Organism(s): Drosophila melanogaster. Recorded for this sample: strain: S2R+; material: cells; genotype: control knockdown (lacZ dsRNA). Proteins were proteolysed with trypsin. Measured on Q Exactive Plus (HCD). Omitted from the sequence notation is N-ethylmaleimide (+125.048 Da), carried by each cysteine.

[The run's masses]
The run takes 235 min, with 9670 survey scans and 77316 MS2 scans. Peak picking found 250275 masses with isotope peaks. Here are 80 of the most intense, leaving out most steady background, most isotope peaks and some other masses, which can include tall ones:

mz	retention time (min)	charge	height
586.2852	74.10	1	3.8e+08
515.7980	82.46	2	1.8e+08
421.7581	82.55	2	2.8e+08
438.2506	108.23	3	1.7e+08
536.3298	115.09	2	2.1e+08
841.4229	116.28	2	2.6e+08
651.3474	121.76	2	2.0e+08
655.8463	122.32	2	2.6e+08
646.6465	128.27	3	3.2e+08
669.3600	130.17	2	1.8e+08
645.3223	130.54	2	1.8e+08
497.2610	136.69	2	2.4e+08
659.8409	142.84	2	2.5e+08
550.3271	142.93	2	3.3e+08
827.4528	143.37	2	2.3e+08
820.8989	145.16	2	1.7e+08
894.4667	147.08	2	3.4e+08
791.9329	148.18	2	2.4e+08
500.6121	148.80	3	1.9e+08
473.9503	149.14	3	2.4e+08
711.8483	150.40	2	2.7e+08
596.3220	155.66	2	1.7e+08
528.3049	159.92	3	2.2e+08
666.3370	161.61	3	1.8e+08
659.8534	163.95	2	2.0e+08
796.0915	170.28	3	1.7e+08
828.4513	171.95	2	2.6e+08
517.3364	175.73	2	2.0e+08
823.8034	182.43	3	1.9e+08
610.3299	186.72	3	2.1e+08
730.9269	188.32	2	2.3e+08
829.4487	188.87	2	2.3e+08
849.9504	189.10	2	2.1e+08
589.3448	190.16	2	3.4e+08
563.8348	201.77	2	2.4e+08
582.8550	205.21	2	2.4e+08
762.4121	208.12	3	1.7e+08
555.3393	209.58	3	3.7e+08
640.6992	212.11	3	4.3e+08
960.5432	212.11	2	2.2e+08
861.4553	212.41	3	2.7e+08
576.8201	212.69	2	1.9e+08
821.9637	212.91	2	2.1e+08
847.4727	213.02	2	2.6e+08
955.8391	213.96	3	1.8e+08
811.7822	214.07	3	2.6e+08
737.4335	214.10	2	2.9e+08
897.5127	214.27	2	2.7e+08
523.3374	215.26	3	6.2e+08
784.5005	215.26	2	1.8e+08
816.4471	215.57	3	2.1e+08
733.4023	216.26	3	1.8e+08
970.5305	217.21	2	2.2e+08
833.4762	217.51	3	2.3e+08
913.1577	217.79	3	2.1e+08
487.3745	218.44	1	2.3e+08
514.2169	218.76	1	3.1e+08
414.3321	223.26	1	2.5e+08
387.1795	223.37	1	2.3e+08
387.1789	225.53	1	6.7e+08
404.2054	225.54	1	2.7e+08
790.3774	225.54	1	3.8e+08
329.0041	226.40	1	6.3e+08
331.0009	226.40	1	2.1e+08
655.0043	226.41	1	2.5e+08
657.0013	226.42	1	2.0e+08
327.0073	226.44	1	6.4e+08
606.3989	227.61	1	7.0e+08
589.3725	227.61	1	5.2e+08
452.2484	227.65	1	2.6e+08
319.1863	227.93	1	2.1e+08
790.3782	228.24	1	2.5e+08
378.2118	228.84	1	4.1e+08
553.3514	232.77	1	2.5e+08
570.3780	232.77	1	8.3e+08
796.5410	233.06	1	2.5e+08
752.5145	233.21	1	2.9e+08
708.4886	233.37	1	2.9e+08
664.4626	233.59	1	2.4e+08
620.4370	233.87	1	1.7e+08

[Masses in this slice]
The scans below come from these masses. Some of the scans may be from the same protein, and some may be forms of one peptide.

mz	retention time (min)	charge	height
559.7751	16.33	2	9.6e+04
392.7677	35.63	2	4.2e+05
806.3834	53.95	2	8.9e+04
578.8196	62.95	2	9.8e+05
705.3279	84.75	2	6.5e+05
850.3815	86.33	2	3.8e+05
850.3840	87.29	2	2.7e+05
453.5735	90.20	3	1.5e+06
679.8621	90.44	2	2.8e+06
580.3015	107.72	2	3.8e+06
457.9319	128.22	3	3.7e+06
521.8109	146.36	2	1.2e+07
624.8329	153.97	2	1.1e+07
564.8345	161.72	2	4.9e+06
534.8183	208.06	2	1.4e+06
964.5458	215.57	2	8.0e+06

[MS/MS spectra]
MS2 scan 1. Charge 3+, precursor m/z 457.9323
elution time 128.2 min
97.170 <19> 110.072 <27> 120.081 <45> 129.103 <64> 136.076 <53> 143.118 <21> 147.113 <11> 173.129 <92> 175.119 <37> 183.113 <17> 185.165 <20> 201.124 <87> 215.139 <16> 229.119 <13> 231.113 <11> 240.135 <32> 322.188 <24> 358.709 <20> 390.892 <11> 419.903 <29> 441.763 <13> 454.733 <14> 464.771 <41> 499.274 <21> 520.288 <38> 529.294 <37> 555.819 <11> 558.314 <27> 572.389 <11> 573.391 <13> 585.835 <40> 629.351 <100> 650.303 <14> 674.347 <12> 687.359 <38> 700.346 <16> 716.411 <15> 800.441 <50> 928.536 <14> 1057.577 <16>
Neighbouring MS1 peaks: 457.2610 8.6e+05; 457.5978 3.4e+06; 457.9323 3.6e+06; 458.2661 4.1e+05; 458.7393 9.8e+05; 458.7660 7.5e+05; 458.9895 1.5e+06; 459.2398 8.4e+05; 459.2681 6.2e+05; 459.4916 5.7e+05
Candidate peptides:
* LSIEKLEVHFR via the M+1 peak - 99%
From: Muscle-specific protein 300 kDa, isoform G (Msp300, M9MRJ4)
Identified fragments:
97.170 <19>(?) 110.072 <27>(H immonium) 120.081 <45>(F immonium) 129.103 <64>(?) 136.076 <53>(?) 143.118 <21>(?) 147.113 <11>(?) 173.129 <92>(a2) 175.119 <37>(y1) 183.113 <17>(b2-18) 185.165 <20>(?) 201.124 <87>(b2) 215.139 <16>(?) 229.119 <13>(internal EV) 231.113 <11>(?) 240.135 <32>(?) 322.188 <24>(y2) 358.709 <20>(?) 390.892 <11>(y9^3+) 419.903 <29>(y10^3+) 441.763 <13>(?) 454.733 <14>(?) 464.771 <41>(y7^2+) 499.274 <21>(?) 520.288 <38>(y8-18^2+) 529.294 <37>(y8^2+) 555.819 <11>(?) 558.314 <27>(y4) 572.389 <11>(?) 573.391 <13>(?) 585.835 <40>(y9^2+) 629.351 <100>(y10^2+) 650.303 <14>(?) 674.347 <12>(?) 687.359 <38>(y5) 700.346 <16>(?) 716.411 <15>(?) 800.441 <50>(y6) 928.536 <14>(y7) 1057.577 <16>(y8)

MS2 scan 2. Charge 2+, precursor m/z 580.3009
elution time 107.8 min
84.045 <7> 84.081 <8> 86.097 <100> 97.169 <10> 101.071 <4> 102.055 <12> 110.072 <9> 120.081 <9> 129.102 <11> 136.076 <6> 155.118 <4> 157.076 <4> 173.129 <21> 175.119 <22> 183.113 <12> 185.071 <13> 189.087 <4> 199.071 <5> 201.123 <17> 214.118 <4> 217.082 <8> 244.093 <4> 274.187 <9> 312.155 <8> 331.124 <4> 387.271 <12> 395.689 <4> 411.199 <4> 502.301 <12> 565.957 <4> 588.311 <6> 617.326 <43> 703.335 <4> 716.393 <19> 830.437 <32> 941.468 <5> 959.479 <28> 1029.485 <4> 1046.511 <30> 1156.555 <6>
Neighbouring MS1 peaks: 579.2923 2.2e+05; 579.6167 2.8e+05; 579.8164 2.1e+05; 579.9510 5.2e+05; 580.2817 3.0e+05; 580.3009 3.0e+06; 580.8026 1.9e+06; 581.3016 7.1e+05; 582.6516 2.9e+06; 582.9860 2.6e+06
Candidate peptides:
* LSENVDDLVR - 99%
From: Muscle-specific protein 300 kDa, isoform G (Msp300, M9MRJ4)
Identified fragments:
84.045 <7>(E-18 immonium) 84.081 <8>(?) 86.097 <100>(L/I immonium) 97.169 <10>(?) 101.071 <4>(?) 102.055 <12>(E immonium) 110.072 <9>(?) 120.081 <9>(?) 129.102 <11>(?) 136.076 <6>(?) 155.118 <4>(?) 157.076 <4>(?) 173.129 <21>(a2) 175.119 <22>(y1) 183.113 <12>(b2-18) 185.071 <13>(?) 189.087 <4>(internal SE-28) 199.071 <5>(internal SE-18) 201.123 <17>(b2) 214.118 <4>(internal NV) 217.082 <8>(internal SE) 244.093 <4>(internal EN) 274.187 <9>(y2) 312.155 <8>(b3-18) 331.124 <4>(internal SEN) 387.271 <12>(y3) 395.689 <4>(?) 411.199 <4>(?) 502.301 <12>(y4) 565.957 <4>(?) 588.311 <6>(?) 617.326 <43>(y5) 703.335 <4>(?) 716.393 <19>(y6) 830.437 <32>(y7) 941.468 <5>(y8-18) 959.479 <28>(y8) 1029.485 <4>(y9-17) 1046.511 <30>(y9) 1156.555 <6>(?)

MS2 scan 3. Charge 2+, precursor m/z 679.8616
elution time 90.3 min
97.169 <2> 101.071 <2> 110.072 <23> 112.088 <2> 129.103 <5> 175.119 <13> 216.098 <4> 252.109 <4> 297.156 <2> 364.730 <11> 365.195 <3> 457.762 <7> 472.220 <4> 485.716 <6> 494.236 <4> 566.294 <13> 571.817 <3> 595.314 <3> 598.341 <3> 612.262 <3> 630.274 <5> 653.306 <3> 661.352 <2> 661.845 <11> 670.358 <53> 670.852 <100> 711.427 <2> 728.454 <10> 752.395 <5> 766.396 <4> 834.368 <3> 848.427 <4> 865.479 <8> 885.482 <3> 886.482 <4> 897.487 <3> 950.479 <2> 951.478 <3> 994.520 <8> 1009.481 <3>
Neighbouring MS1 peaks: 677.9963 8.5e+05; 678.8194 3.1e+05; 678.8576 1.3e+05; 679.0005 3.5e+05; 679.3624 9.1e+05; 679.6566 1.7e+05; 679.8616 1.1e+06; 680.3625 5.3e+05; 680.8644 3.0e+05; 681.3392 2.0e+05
Candidate peptides:
* INHEITAIYER - 90%
From: Muscle-specific protein 300 kDa, isoform G (Msp300, M9MRJ4)
Identified fragments:
97.169 <2>(?) 101.071 <2>(?) 110.072 <23>(H immonium) 112.088 <2>(R-17 immonium) 129.103 <5>(?) 175.119 <13>(y1) 216.098 <4>(?) 252.109 <4>(internal NH) 297.156 <2>(?) 364.730 <11>(?) 365.195 <3>(b3) 457.762 <7>(?) 472.220 <4>(?) 485.716 <6>(?) 494.236 <4>(b4) 566.294 <13>(y9^2+) 571.817 <3>(?) 595.314 <3>(?) 598.341 <3>(?) 612.262 <3>(?) 630.274 <5>(?) 653.306 <3>(?) 661.352 <2>(?) 661.845 <11>(?) 670.358 <53>(?) 670.852 <100>(parent-18^2+) 711.427 <2>(?) 728.454 <10>(?) 752.395 <5>(y6) 766.396 <4>(?) 834.368 <3>(?) 848.427 <4>(?) 865.479 <8>(y7) 885.482 <3>(?) 886.482 <4>(?) 897.487 <3>(?) 950.479 <2>(?) 951.478 <3>(?) 994.520 <8>(y8) 1009.481 <3>(?)

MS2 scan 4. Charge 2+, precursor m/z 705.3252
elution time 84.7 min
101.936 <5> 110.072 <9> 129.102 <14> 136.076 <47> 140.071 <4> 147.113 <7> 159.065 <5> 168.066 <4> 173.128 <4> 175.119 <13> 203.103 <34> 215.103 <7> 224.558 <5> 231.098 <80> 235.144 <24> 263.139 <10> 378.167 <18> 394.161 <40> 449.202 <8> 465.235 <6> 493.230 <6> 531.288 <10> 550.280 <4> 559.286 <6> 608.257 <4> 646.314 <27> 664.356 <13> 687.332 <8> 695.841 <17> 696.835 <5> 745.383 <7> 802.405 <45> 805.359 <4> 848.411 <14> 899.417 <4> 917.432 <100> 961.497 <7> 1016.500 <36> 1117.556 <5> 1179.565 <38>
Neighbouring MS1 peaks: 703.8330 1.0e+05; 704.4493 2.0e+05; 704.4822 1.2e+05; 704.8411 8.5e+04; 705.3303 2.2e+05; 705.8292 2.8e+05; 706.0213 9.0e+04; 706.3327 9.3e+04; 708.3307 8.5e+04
Candidate peptides:
* TEYVDGVDEVQR - 90%
From: Muscle-specific protein 300 kDa, isoform G (Msp300, M9MRJ4)
Identified fragments:
101.936 <5>(?) 110.072 <9>(?) 129.102 <14>(?) 136.076 <47>(Y immonium) 140.071 <4>(?) 147.113 <7>(?) 159.065 <5>(?) 168.066 <4>(?) 173.128 <4>(?) 175.119 <13>(y1) 203.103 <34>(a2) 215.103 <7>(internal VD) 224.558 <5>(?) 231.098 <80>(b2) 235.144 <24>(internal YV-28) 263.139 <10>(internal YV) 378.167 <18>(internal YVD) 394.161 <40>(b3) 449.202 <8>(?) 465.235 <6>(a4) 493.230 <6>(b4) 531.288 <10>(y4) 550.280 <4>(?) 559.286 <6>(?) 608.257 <4>(b5) 646.314 <27>(y5) 664.356 <13>(?) 687.332 <8>(?) 695.841 <17>(?) 696.835 <5>(?) 745.383 <7>(y6) 802.405 <45>(y7) 805.359 <4>(?) 848.411 <14>(?) 899.417 <4>(y8-18) 917.432 <100>(y8) 961.497 <7>(?) 1016.500 <36>(y9) 1117.556 <5>(?) 1179.565 <38>(y10)

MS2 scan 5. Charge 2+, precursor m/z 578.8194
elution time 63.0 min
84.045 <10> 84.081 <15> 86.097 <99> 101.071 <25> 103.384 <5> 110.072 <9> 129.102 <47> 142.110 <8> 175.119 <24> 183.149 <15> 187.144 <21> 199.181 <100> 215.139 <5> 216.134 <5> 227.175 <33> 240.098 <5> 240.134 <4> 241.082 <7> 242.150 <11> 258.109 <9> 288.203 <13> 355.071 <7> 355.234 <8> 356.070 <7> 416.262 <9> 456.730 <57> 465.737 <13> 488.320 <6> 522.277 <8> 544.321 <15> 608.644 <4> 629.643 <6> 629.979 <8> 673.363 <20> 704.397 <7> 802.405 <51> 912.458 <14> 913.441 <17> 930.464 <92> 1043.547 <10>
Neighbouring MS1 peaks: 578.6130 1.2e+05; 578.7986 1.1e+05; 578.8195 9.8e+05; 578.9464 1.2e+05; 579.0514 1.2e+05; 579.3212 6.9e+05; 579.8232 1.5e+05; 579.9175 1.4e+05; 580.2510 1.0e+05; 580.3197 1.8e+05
Candidate peptides:
* IIQEEQQLR - 99%
From: Muscle-specific protein 300 kDa, isoform G (Msp300, M9MRJ4)
Identified fragments:
84.045 <10>(E-18 immonium) 84.081 <15>(?) 86.097 <99>(L/I immonium) 101.071 <25>(Q immonium) 103.384 <5>(?) 110.072 <9>(?) 129.102 <47>(?) 142.110 <8>(?) 175.119 <24>(y1) 183.149 <15>(?) 187.144 <21>(?) 199.181 <100>(a2) 215.139 <5>(?) 216.134 <5>(?) 227.175 <33>(b2) 240.098 <5>(internal QE-18) 240.134 <4>(?) 241.082 <7>(?) 242.150 <11>(internal IQ) 258.109 <9>(internal QE) 288.203 <13>(y2) 355.071 <7>(?) 355.234 <8>(b3) 356.070 <7>(?) 416.262 <9>(y3) 456.730 <57>(y7-18^2+) 465.737 <13>(y7^2+) 488.320 <6>(?) 522.277 <8>(y8^2+) 544.321 <15>(y4) 608.644 <4>(?) 629.643 <6>(?) 629.979 <8>(?) 673.363 <20>(y5) 704.397 <7>(?) 802.405 <51>(y6) 912.458 <14>(y7-18) 913.441 <17>(y7-17) 930.464 <92>(y7) 1043.547 <10>(y8)

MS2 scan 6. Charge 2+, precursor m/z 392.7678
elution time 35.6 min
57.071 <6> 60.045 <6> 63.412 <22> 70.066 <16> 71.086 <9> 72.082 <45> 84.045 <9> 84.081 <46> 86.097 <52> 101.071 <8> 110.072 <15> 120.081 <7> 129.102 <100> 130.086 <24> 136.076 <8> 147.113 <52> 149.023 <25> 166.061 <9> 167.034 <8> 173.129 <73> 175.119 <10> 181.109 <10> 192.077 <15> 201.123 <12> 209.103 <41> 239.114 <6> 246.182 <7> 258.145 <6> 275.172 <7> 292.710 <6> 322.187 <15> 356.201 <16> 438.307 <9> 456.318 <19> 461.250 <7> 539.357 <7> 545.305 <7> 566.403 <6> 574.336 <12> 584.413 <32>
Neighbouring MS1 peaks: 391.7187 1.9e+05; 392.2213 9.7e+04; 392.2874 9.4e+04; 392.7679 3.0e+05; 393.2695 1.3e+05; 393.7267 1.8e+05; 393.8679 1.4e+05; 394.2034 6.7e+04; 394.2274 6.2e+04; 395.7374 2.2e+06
Candidate peptides:
* SIKPIVK - 60%
From: Muscle-specific protein 300 kDa, isoform G (Msp300, M9MRJ4), if the peptide is right
Identified fragments:
57.071 <6>(?) 60.045 <6>(a1) 63.412 <22>(?) 70.066 <16>(P immonium) 71.086 <9>(?) 72.082 <45>(V immonium) 84.045 <9>(?) 84.081 <46>(K-17 immonium) 86.097 <52>(L/I immonium) 101.071 <8>(?) 110.072 <15>(?) 120.081 <7>(?) 129.102 <100>(y1-18) 130.086 <24>(y1-17) 136.076 <8>(?) 147.113 <52>(y1) 149.023 <25>(?) 166.061 <9>(?) 167.034 <8>(?) 173.129 <73>(a2) 175.119 <10>(?) 181.109 <10>(?) 192.077 <15>(?) 201.123 <12>(b2) 209.103 <41>(?) 239.114 <6>(?) 246.182 <7>(y2) 258.145 <6>(?) 275.172 <7>(?) 292.710 <6>(y5^2+) 322.187 <15>(?) 356.201 <16>(?) 438.307 <9>(y4-18) 456.318 <19>(y4) 461.250 <7>(?) 539.357 <7>(b5) 545.305 <7>(?) 566.403 <6>(?) 574.336 <12>(?) 584.413 <32>(y5)

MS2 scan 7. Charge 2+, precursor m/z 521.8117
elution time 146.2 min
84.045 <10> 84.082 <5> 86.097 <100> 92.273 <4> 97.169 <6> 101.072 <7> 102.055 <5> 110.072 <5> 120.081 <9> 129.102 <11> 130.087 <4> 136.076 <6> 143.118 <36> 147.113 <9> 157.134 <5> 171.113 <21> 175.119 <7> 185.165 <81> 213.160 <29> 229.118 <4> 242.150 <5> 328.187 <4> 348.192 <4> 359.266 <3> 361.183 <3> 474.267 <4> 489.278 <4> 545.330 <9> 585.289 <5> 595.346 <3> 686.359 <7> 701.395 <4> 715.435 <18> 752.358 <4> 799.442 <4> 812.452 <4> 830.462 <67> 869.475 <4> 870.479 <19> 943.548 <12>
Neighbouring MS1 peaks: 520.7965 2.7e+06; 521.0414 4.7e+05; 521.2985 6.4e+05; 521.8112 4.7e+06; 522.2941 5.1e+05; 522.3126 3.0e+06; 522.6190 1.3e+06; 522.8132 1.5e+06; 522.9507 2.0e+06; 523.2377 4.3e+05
Candidate peptides:
* VLDGLGELVK - 99%
From: Muscle-specific protein 300 kDa, isoform G (Msp300, M9MRJ4)
Identified fragments:
84.045 <10>(E-18 immonium) 84.082 <5>(K-17 immonium) 86.097 <100>(L/I immonium) 92.273 <4>(?) 97.169 <6>(?) 101.072 <7>(?) 102.055 <5>(E immonium) 110.072 <5>(?) 120.081 <9>(?) 129.102 <11>(y1-18) 130.087 <4>(y1-17) 136.076 <6>(?) 143.118 <36>(internal GL-28) 147.113 <9>(y1) 157.134 <5>(?) 171.113 <21>(internal GL) 175.119 <7>(?) 185.165 <81>(a2) 213.160 <29>(b2) 229.118 <4>(internal LD) 242.150 <5>(?) 328.187 <4>(b3) 348.192 <4>(?) 359.266 <3>(y3) 361.183 <3>(?) 474.267 <4>(?) 489.278 <4>(?) 545.330 <9>(y5) 585.289 <5>(?) 595.346 <3>(?) 686.359 <7>(?) 701.395 <4>(?) 715.435 <18>(y7) 752.358 <4>(?) 799.442 <4>(?) 812.452 <4>(y8-18) 830.462 <67>(y8) 869.475 <4>(?) 870.479 <19>(?) 943.548 <12>(y9)

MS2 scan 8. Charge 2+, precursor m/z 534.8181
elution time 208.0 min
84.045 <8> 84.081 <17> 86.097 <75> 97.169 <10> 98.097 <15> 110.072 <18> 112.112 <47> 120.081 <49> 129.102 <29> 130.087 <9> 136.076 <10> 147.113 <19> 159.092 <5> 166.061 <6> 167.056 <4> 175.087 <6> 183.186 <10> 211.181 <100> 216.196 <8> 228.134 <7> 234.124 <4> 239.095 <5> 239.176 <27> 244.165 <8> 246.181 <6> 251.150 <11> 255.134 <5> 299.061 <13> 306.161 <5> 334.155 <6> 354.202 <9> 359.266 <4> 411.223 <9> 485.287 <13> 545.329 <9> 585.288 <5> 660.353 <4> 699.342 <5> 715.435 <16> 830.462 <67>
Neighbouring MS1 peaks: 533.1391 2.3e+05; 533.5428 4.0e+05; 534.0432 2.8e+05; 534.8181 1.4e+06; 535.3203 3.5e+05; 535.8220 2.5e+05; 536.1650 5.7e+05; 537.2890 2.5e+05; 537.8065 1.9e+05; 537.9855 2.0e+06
Relative to scan 7, this peptide measures about 26.01 Da heavier. Recurring here: scan 7's y1, y3, y5, y7 and y8. Moved by the same mass: scan 7's b2 to 239.176, b3 to 354.202.
Candidate peptides:
* [Delta:H(2)C(2)]-VLDGLGELVK - 80%
From: Muscle-specific protein 300 kDa, isoform G (Msp300, M9MRJ4), if the peptide is right
Identified fragments:
84.045 <8>(E-18 immonium) 84.081 <17>(K-17 immonium) 86.097 <75>(L/I immonium) 97.169 <10>(?) 98.097 <15>(a1) 110.072 <18>(?) 112.112 <47>(?) 120.081 <49>(?) 129.102 <29>(y1-18) 130.087 <9>(y1-17) 136.076 <10>(?) 147.113 <19>(y1) 159.092 <5>(?) 166.061 <6>(?) 167.056 <4>(?) 175.087 <6>(?) 183.186 <10>(?) 211.181 <100>(a2) 216.196 <8>(?) 228.134 <7>(internal GLG) 234.124 <4>(?) 239.095 <5>(?) 239.176 <27>(b2) 244.165 <8>(?) 246.181 <6>(y2) 251.150 <11>(?) 255.134 <5>(?) 299.061 <13>(?) 306.161 <5>(?) 334.155 <6>(?) 354.202 <9>(b3) 359.266 <4>(y3) 411.223 <9>(b4) 485.287 <13>(?) 545.329 <9>(y5) 585.288 <5>(?) 660.353 <4>(?) 699.342 <5>(?) 715.435 <16>(y7) 830.462 <67>(y8)

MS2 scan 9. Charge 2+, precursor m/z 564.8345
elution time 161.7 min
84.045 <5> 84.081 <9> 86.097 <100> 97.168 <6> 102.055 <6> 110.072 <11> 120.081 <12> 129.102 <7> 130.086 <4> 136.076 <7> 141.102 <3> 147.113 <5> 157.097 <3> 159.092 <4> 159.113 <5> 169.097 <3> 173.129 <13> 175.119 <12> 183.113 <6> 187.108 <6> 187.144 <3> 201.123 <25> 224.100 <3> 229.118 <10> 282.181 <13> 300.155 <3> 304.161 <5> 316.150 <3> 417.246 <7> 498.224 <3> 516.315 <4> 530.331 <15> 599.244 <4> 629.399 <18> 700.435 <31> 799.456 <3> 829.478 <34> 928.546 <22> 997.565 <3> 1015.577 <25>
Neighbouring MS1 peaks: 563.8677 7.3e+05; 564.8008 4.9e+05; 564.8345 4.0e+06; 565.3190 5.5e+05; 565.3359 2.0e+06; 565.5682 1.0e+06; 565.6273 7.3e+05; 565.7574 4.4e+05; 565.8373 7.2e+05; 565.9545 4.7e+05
Candidate peptides:
* ISVEAVLLER - 99%
From: Muscle-specific protein 300 kDa, isoform G (Msp300, M9MRJ4)
Identified fragments:
84.045 <5>(E-18 immonium) 84.081 <9>(?) 86.097 <100>(L/I immonium) 97.168 <6>(?) 102.055 <6>(E immonium) 110.072 <11>(?) 120.081 <12>(?) 129.102 <7>(?) 130.086 <4>(?) 136.076 <7>(?) 141.102 <3>(?) 147.113 <5>(?) 157.097 <3>(?) 159.092 <4>(?) 159.113 <5>(internal SV-28) 169.097 <3>(internal SV-18) 173.129 <13>(a2) 175.119 <12>(y1) 183.113 <6>(b2-18) 187.108 <6>(internal SV) 187.144 <3>(?) 201.123 <25>(b2) 224.100 <3>(?) 229.118 <10>(internal VE) 282.181 <13>(b3-18) 300.155 <3>(internal VEA) 304.161 <5>(y2) 316.150 <3>(internal SVE) 417.246 <7>(y3) 498.224 <3>(?) 516.315 <4>(?) 530.331 <15>(y4) 599.244 <4>(?) 629.399 <18>(y5) 700.435 <31>(y6) 799.456 <3>(?) 829.478 <34>(y7) 928.546 <22>(y8) 997.565 <3>(y9-18) 1015.577 <25>(y9)

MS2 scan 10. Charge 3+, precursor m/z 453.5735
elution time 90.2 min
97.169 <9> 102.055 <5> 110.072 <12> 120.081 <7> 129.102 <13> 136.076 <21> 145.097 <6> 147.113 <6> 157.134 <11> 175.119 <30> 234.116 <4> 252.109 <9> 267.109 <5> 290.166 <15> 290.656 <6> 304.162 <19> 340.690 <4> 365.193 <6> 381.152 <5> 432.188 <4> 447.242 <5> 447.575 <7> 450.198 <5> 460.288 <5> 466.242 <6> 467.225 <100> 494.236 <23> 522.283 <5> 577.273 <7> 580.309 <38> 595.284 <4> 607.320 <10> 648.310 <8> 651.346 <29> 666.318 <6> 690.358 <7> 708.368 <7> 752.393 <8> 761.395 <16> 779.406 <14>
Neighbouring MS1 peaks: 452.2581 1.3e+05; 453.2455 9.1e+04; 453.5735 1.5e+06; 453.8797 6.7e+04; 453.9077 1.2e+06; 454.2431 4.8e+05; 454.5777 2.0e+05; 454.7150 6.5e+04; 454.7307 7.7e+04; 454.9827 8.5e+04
The same neutral mass as scan 3, at another charge and at about the same time. Shared peaks include scan 3's b3, b4, y1 and y6.
Candidate peptides:
* INHEITAIYER - 99%
From: Muscle-specific protein 300 kDa, isoform G (Msp300, M9MRJ4)
Identified fragments:
97.169 <9>(?) 102.055 <5>(E immonium) 110.072 <12>(H immonium) 120.081 <7>(?) 129.102 <13>(?) 136.076 <21>(Y immonium) 145.097 <6>(?) 147.113 <6>(?) 157.134 <11>(?) 175.119 <30>(y1) 234.116 <4>(y3^2+) 252.109 <9>(internal NH) 267.109 <5>(internal HE) 290.166 <15>(?) 290.656 <6>(y4^2+) 304.162 <19>(y2) 340.690 <4>(?) 365.193 <6>(b3) 381.152 <5>(internal NHE) 432.188 <4>(?) 447.242 <5>(?) 447.575 <7>(parent-18^3+) 450.198 <5>(y3-17) 460.288 <5>(?) 466.242 <6>(a4) 467.225 <100>(y3) 494.236 <23>(b4) 522.283 <5>(?) 577.273 <7>(?) 580.309 <38>(y4) 595.284 <4>(?) 607.320 <10>(b5) 648.310 <8>(?) 651.346 <29>(y5) 666.318 <6>(?) 690.358 <7>(b6-18) 708.368 <7>(b6) 752.393 <8>(y6) 761.395 <16>(b7-18) 779.406 <14>(b7)

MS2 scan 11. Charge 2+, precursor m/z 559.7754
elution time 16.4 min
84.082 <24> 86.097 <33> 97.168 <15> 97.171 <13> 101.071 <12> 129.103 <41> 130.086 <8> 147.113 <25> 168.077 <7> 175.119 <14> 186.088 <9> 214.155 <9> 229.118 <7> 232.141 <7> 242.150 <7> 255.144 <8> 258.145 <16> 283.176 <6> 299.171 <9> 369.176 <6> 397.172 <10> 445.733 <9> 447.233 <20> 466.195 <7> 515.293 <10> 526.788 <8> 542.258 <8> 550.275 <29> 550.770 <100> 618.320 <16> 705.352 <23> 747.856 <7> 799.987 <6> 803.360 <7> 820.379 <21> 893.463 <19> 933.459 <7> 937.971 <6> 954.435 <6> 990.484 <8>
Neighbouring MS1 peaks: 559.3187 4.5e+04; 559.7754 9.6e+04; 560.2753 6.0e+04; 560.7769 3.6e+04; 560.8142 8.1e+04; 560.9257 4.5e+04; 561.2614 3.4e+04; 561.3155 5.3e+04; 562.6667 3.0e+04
Candidate peptides:
* QGLDSSQQQK - 99%
From: Muscle-specific protein 300 kDa, isoform G (Msp300, M9MRJ4)
Identified fragments:
84.082 <24>(K-17 immonium) 86.097 <33>(L/I immonium) 97.168 <15>(?) 97.171 <13>(?) 101.071 <12>(a1) 129.103 <41>(y1-18) 130.086 <8>(y1-17) 147.113 <25>(y1) 168.077 <7>(b2-18) 175.119 <14>(?) 186.088 <9>(b2) 214.155 <9>(?) 229.118 <7>(internal LD) 232.141 <7>(?) 242.150 <7>(?) 255.144 <8>(?) 258.145 <16>(y2-17) 283.176 <6>(?) 299.171 <9>(b3) 369.176 <6>(?) 397.172 <10>(b4-17) 445.733 <9>(?) 447.233 <20>(?) 466.195 <7>(?) 515.293 <10>(?) 526.788 <8>(?) 542.258 <8>(?) 550.275 <29>(?) 550.770 <100>(parent-18^2+) 618.320 <16>(y5) 705.352 <23>(y6) 747.856 <7>(?) 799.987 <6>(?) 803.360 <7>(y7-17) 820.379 <21>(y7) 893.463 <19>(?) 933.459 <7>(y8) 937.971 <6>(?) 954.435 <6>(b9-18) 990.484 <8>(y9)

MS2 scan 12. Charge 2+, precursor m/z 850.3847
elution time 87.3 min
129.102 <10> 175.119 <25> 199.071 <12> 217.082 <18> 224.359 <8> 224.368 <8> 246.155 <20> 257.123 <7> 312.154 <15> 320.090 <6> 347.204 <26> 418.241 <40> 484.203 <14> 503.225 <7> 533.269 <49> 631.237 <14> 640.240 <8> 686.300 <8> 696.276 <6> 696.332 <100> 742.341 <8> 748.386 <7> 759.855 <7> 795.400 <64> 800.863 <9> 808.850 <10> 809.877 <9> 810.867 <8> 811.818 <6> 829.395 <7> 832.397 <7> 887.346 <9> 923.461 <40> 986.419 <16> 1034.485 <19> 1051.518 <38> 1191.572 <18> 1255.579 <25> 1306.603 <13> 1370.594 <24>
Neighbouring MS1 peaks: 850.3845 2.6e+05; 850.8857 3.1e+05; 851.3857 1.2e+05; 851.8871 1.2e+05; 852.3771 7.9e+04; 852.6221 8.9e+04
Candidate peptides:
* ESIDGM[Oxidation]QQVYDATAR - 99%
From: Muscle-specific protein 300 kDa, isoform G (Msp300, M9MRJ4)
Identified fragments:
129.102 <10>(?) 175.119 <25>(y1) 199.071 <12>(b2-18) 217.082 <18>(b2) 224.359 <8>(?) 224.368 <8>(?) 246.155 <20>(y2) 257.123 <7>(internal QQ) 312.154 <15>(b3-18) 320.090 <6>(internal DGM[Oxidation]) 347.204 <26>(y3) 418.241 <40>(y4) 484.203 <14>(b5-18) 503.225 <7>(internal M[Oxidation]QQV) 533.269 <49>(y5) 631.237 <14>(b6-18) 640.240 <8>(?) 686.300 <8>(?) 696.276 <6>(?) 696.332 <100>(y6) 742.341 <8>(y13^2+) 748.386 <7>(?) 759.855 <7>(?) 795.400 <64>(y7) 800.863 <9>(?) 808.850 <10>(?) 809.877 <9>(?) 810.867 <8>(?) 811.818 <6>(?) 829.395 <7>(?) 832.397 <7>(?) 887.346 <9>(?) 923.461 <40>(y8) 986.419 <16>(b9-18) 1034.485 <19>(y9-17) 1051.518 <38>(y9) 1191.572 <18>(y11-64) 1255.579 <25>(y11) 1306.603 <13>(y12-64) 1370.594 <24>(y12)

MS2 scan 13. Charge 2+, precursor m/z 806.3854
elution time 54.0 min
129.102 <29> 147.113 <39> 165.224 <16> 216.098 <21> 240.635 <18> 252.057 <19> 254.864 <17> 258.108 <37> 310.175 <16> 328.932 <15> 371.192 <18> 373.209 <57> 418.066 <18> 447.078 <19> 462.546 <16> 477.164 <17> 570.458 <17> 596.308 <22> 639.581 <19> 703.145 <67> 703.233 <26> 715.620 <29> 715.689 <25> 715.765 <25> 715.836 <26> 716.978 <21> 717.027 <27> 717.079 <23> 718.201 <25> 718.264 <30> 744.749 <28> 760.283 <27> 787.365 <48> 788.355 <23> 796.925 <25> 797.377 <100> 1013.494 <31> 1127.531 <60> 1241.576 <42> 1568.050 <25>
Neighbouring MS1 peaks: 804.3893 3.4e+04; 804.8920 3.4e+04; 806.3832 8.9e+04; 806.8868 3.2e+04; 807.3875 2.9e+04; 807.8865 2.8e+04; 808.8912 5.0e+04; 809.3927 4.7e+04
Candidate peptides:
* QELNGGGSTTATANYK - 90%
From: Muscle-specific protein 300 kDa, isoform G (Msp300, M9MRJ4)
Identified fragments:
129.102 <29>(y1-18) 147.113 <39>(y1) 165.224 <16>(?) 216.098 <21>(?) 240.635 <18>(?) 252.057 <19>(?) 254.864 <17>(?) 258.108 <37>(b2) 310.175 <16>(y2) 328.932 <15>(?) 371.192 <18>(b3) 373.209 <57>(?) 418.066 <18>(?) 447.078 <19>(?) 462.546 <16>(?) 477.164 <17>(?) 570.458 <17>(?) 596.308 <22>(y5) 639.581 <19>(?) 703.145 <67>(?) 703.233 <26>(?) 715.620 <29>(?) 715.689 <25>(?) 715.765 <25>(?) 715.836 <26>(?) 716.978 <21>(?) 717.027 <27>(?) 717.079 <23>(?) 718.201 <25>(?) 718.264 <30>(?) 744.749 <28>(?) 760.283 <27>(?) 787.365 <48>(?) 788.355 <23>(?) 796.925 <25>(?) 797.377 <100>(parent-18^2+) 1013.494 <31>(y10) 1127.531 <60>(y12) 1241.576 <42>(y13) 1568.050 <25>(?)

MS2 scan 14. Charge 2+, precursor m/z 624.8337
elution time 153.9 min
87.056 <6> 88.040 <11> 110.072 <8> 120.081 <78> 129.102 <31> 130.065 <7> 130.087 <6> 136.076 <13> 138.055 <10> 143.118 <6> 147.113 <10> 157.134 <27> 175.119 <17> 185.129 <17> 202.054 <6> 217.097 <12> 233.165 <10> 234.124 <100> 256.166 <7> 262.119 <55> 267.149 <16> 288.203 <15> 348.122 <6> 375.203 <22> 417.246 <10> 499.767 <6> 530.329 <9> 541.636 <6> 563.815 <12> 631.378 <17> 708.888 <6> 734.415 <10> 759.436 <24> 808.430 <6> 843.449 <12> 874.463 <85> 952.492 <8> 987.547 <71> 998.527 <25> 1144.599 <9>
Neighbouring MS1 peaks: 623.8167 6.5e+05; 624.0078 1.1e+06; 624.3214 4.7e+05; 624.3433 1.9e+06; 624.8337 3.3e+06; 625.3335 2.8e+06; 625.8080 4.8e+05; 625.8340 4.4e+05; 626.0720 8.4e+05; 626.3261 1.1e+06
Candidate peptides:
* NFIDQTIELR - 99%
From: Muscle-specific protein 300 kDa, isoform G (Msp300, M9MRJ4)
Identified fragments:
87.056 <6>(a1) 88.040 <11>(D immonium) 110.072 <8>(?) 120.081 <78>(F immonium) 129.102 <31>(?) 130.065 <7>(?) 130.087 <6>(?) 136.076 <13>(?) 138.055 <10>(?) 143.118 <6>(?) 147.113 <10>(?) 157.134 <27>(?) 175.119 <17>(y1) 185.129 <17>(?) 202.054 <6>(?) 217.097 <12>(?) 233.165 <10>(?) 234.124 <100>(a2) 256.166 <7>(?) 262.119 <55>(b2) 267.149 <16>(?) 288.203 <15>(y2) 348.122 <6>(?) 375.203 <22>(b3) 417.246 <10>(y3) 499.767 <6>(?) 530.329 <9>(y4) 541.636 <6>(?) 563.815 <12>(?) 631.378 <17>(y5) 708.888 <6>(?) 734.415 <10>(?) 759.436 <24>(y6) 808.430 <6>(?) 843.449 <12>(?) 874.463 <85>(y7) 952.492 <8>(?) 987.547 <71>(y8) 998.527 <25>(?) 1144.599 <9>(?)

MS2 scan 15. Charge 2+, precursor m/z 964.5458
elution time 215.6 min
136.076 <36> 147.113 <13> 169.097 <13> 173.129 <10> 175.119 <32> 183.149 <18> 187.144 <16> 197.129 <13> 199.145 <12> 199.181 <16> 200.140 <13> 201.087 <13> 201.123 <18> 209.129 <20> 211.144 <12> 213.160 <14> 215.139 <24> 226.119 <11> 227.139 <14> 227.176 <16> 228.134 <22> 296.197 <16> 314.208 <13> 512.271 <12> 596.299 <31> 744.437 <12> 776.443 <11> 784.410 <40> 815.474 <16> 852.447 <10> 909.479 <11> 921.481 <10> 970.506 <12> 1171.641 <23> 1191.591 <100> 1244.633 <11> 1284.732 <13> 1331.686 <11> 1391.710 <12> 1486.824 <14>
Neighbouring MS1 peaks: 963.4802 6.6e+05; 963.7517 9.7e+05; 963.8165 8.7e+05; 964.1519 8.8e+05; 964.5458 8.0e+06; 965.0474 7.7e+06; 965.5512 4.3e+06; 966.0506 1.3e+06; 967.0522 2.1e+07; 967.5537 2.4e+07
Candidate peptides:
* TLVQTTIDQLAASLAQVR - 90%
From: Muscle-specific protein 300 kDa, isoform G (Msp300, M9MRJ4)
Identified fragments:
136.076 <36>(?) 147.113 <13>(?) 169.097 <13>(?) 173.129 <10>(?) 175.119 <32>(y1) 183.149 <18>(?) 187.144 <16>(a2) 197.129 <13>(b2-18) 199.145 <12>(?) 199.181 <16>(?) 200.140 <13>(?) 201.087 <13>(?) 201.123 <18>(?) 209.129 <20>(?) 211.144 <12>(?) 213.160 <14>(?) 215.139 <24>(b2) 226.119 <11>(?) 227.139 <14>(?) 227.176 <16>(?) 228.134 <22>(?) 296.197 <16>(b3-18) 314.208 <13>(b3) 512.271 <12>(?) 596.299 <31>(?) 744.437 <12>(y7) 776.443 <11>(?) 784.410 <40>(?) 815.474 <16>(y8) 852.447 <10>(?) 909.479 <11>(?) 921.481 <10>(?) 970.506 <12>(?) 1171.641 <23>(y11) 1191.591 <100>(?) 1244.633 <11>(?) 1284.732 <13>(y12) 1331.686 <11>(?) 1391.710 <12>(?) 1486.824 <14>(y14)

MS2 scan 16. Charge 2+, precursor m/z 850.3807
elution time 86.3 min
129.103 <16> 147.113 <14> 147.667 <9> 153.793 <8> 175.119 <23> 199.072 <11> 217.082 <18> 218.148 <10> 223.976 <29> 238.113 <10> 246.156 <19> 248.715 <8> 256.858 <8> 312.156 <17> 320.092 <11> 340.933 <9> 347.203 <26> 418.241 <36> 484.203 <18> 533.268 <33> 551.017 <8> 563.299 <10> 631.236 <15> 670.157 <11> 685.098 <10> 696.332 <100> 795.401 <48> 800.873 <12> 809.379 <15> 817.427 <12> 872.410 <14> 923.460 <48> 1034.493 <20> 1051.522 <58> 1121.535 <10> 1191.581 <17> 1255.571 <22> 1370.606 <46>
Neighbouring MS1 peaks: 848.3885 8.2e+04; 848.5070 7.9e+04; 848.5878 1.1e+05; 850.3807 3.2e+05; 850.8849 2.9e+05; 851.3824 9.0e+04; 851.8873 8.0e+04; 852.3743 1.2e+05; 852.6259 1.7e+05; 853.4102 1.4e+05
Same precursor as scan 12. Shared peaks include that scan's y4, y5, y6, y7, y8, y9, y11 and y12.
Candidate peptides:
* ESIDGM[Oxidation]QQVYDATAR - 99%
From: Muscle-specific protein 300 kDa, isoform G (Msp300, M9MRJ4)
Identified fragments:
129.103 <16>(?) 147.113 <14>(?) 147.667 <9>(?) 153.793 <8>(?) 175.119 <23>(y1) 199.072 <11>(b2-18) 217.082 <18>(b2) 218.148 <10>(?) 223.976 <29>(?) 238.113 <10>(?) 246.156 <19>(y2) 248.715 <8>(?) 256.858 <8>(?) 312.156 <17>(b3-18) 320.092 <11>(internal DGM[Oxidation]) 340.933 <9>(?) 347.203 <26>(y3) 418.241 <36>(y4) 484.203 <18>(b5-18) 533.268 <33>(y5) 551.017 <8>(?) 563.299 <10>(?) 631.236 <15>(b6-18) 670.157 <11>(?) 685.098 <10>(?) 696.332 <100>(y6) 795.401 <48>(y7) 800.873 <12>(?) 809.379 <15>(?) 817.427 <12>(?) 872.410 <14>(?) 923.460 <48>(y8) 1034.493 <20>(y9-17) 1051.522 <58>(y9) 1121.535 <10>(?) 1191.581 <17>(y11-64) 1255.571 <22>(y11) 1370.606 <46>(y12)

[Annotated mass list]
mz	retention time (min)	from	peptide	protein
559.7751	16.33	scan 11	QGLDSSQQQK	Msp300
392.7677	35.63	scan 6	SIKPIVK (uncertain)	Msp300, if the peptide is right
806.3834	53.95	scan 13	QELNGGGSTTATANYK	Msp300
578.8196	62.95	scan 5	IIQEEQQLR	Msp300
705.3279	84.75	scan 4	TEYVDGVDEVQR	Msp300
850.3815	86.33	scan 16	ESIDGM[Oxidation]QQVYDATAR	Msp300
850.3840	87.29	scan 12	ESIDGM[Oxidation]QQVYDATAR	Msp300
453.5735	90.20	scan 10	INHEITAIYER	Msp300
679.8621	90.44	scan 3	INHEITAIYER	Msp300
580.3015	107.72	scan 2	LSENVDDLVR	Msp300
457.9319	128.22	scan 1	LSIEKLEVHFR via the M+1 peak	Msp300
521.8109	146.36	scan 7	VLDGLGELVK	Msp300
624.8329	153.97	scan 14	NFIDQTIELR	Msp300
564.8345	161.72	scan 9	ISVEAVLLER	Msp300
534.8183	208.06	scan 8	[Delta:H(2)C(2)]-VLDGLGELVK (uncertain)	Msp300, if the peptide is right
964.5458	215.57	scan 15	TLVQTTIDQLAASLAQVR	Msp300

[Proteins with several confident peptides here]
- Scans 1, 2, 3, 4, 5, 7, 9, 10, 11, 12, 13, 14, 15 and 16: 12 peptides of Muscle-specific protein 300 kDa, isoform G (Msp300, M9MRJ4). These scans cover residues 16-27, 53-63, 85-102, 138-147, 204-213, 243-252, 278-288, 297-316, 343-351, 375-389 and 497-512 of its 13540 residues. Scans 6 and 8 may belong here too.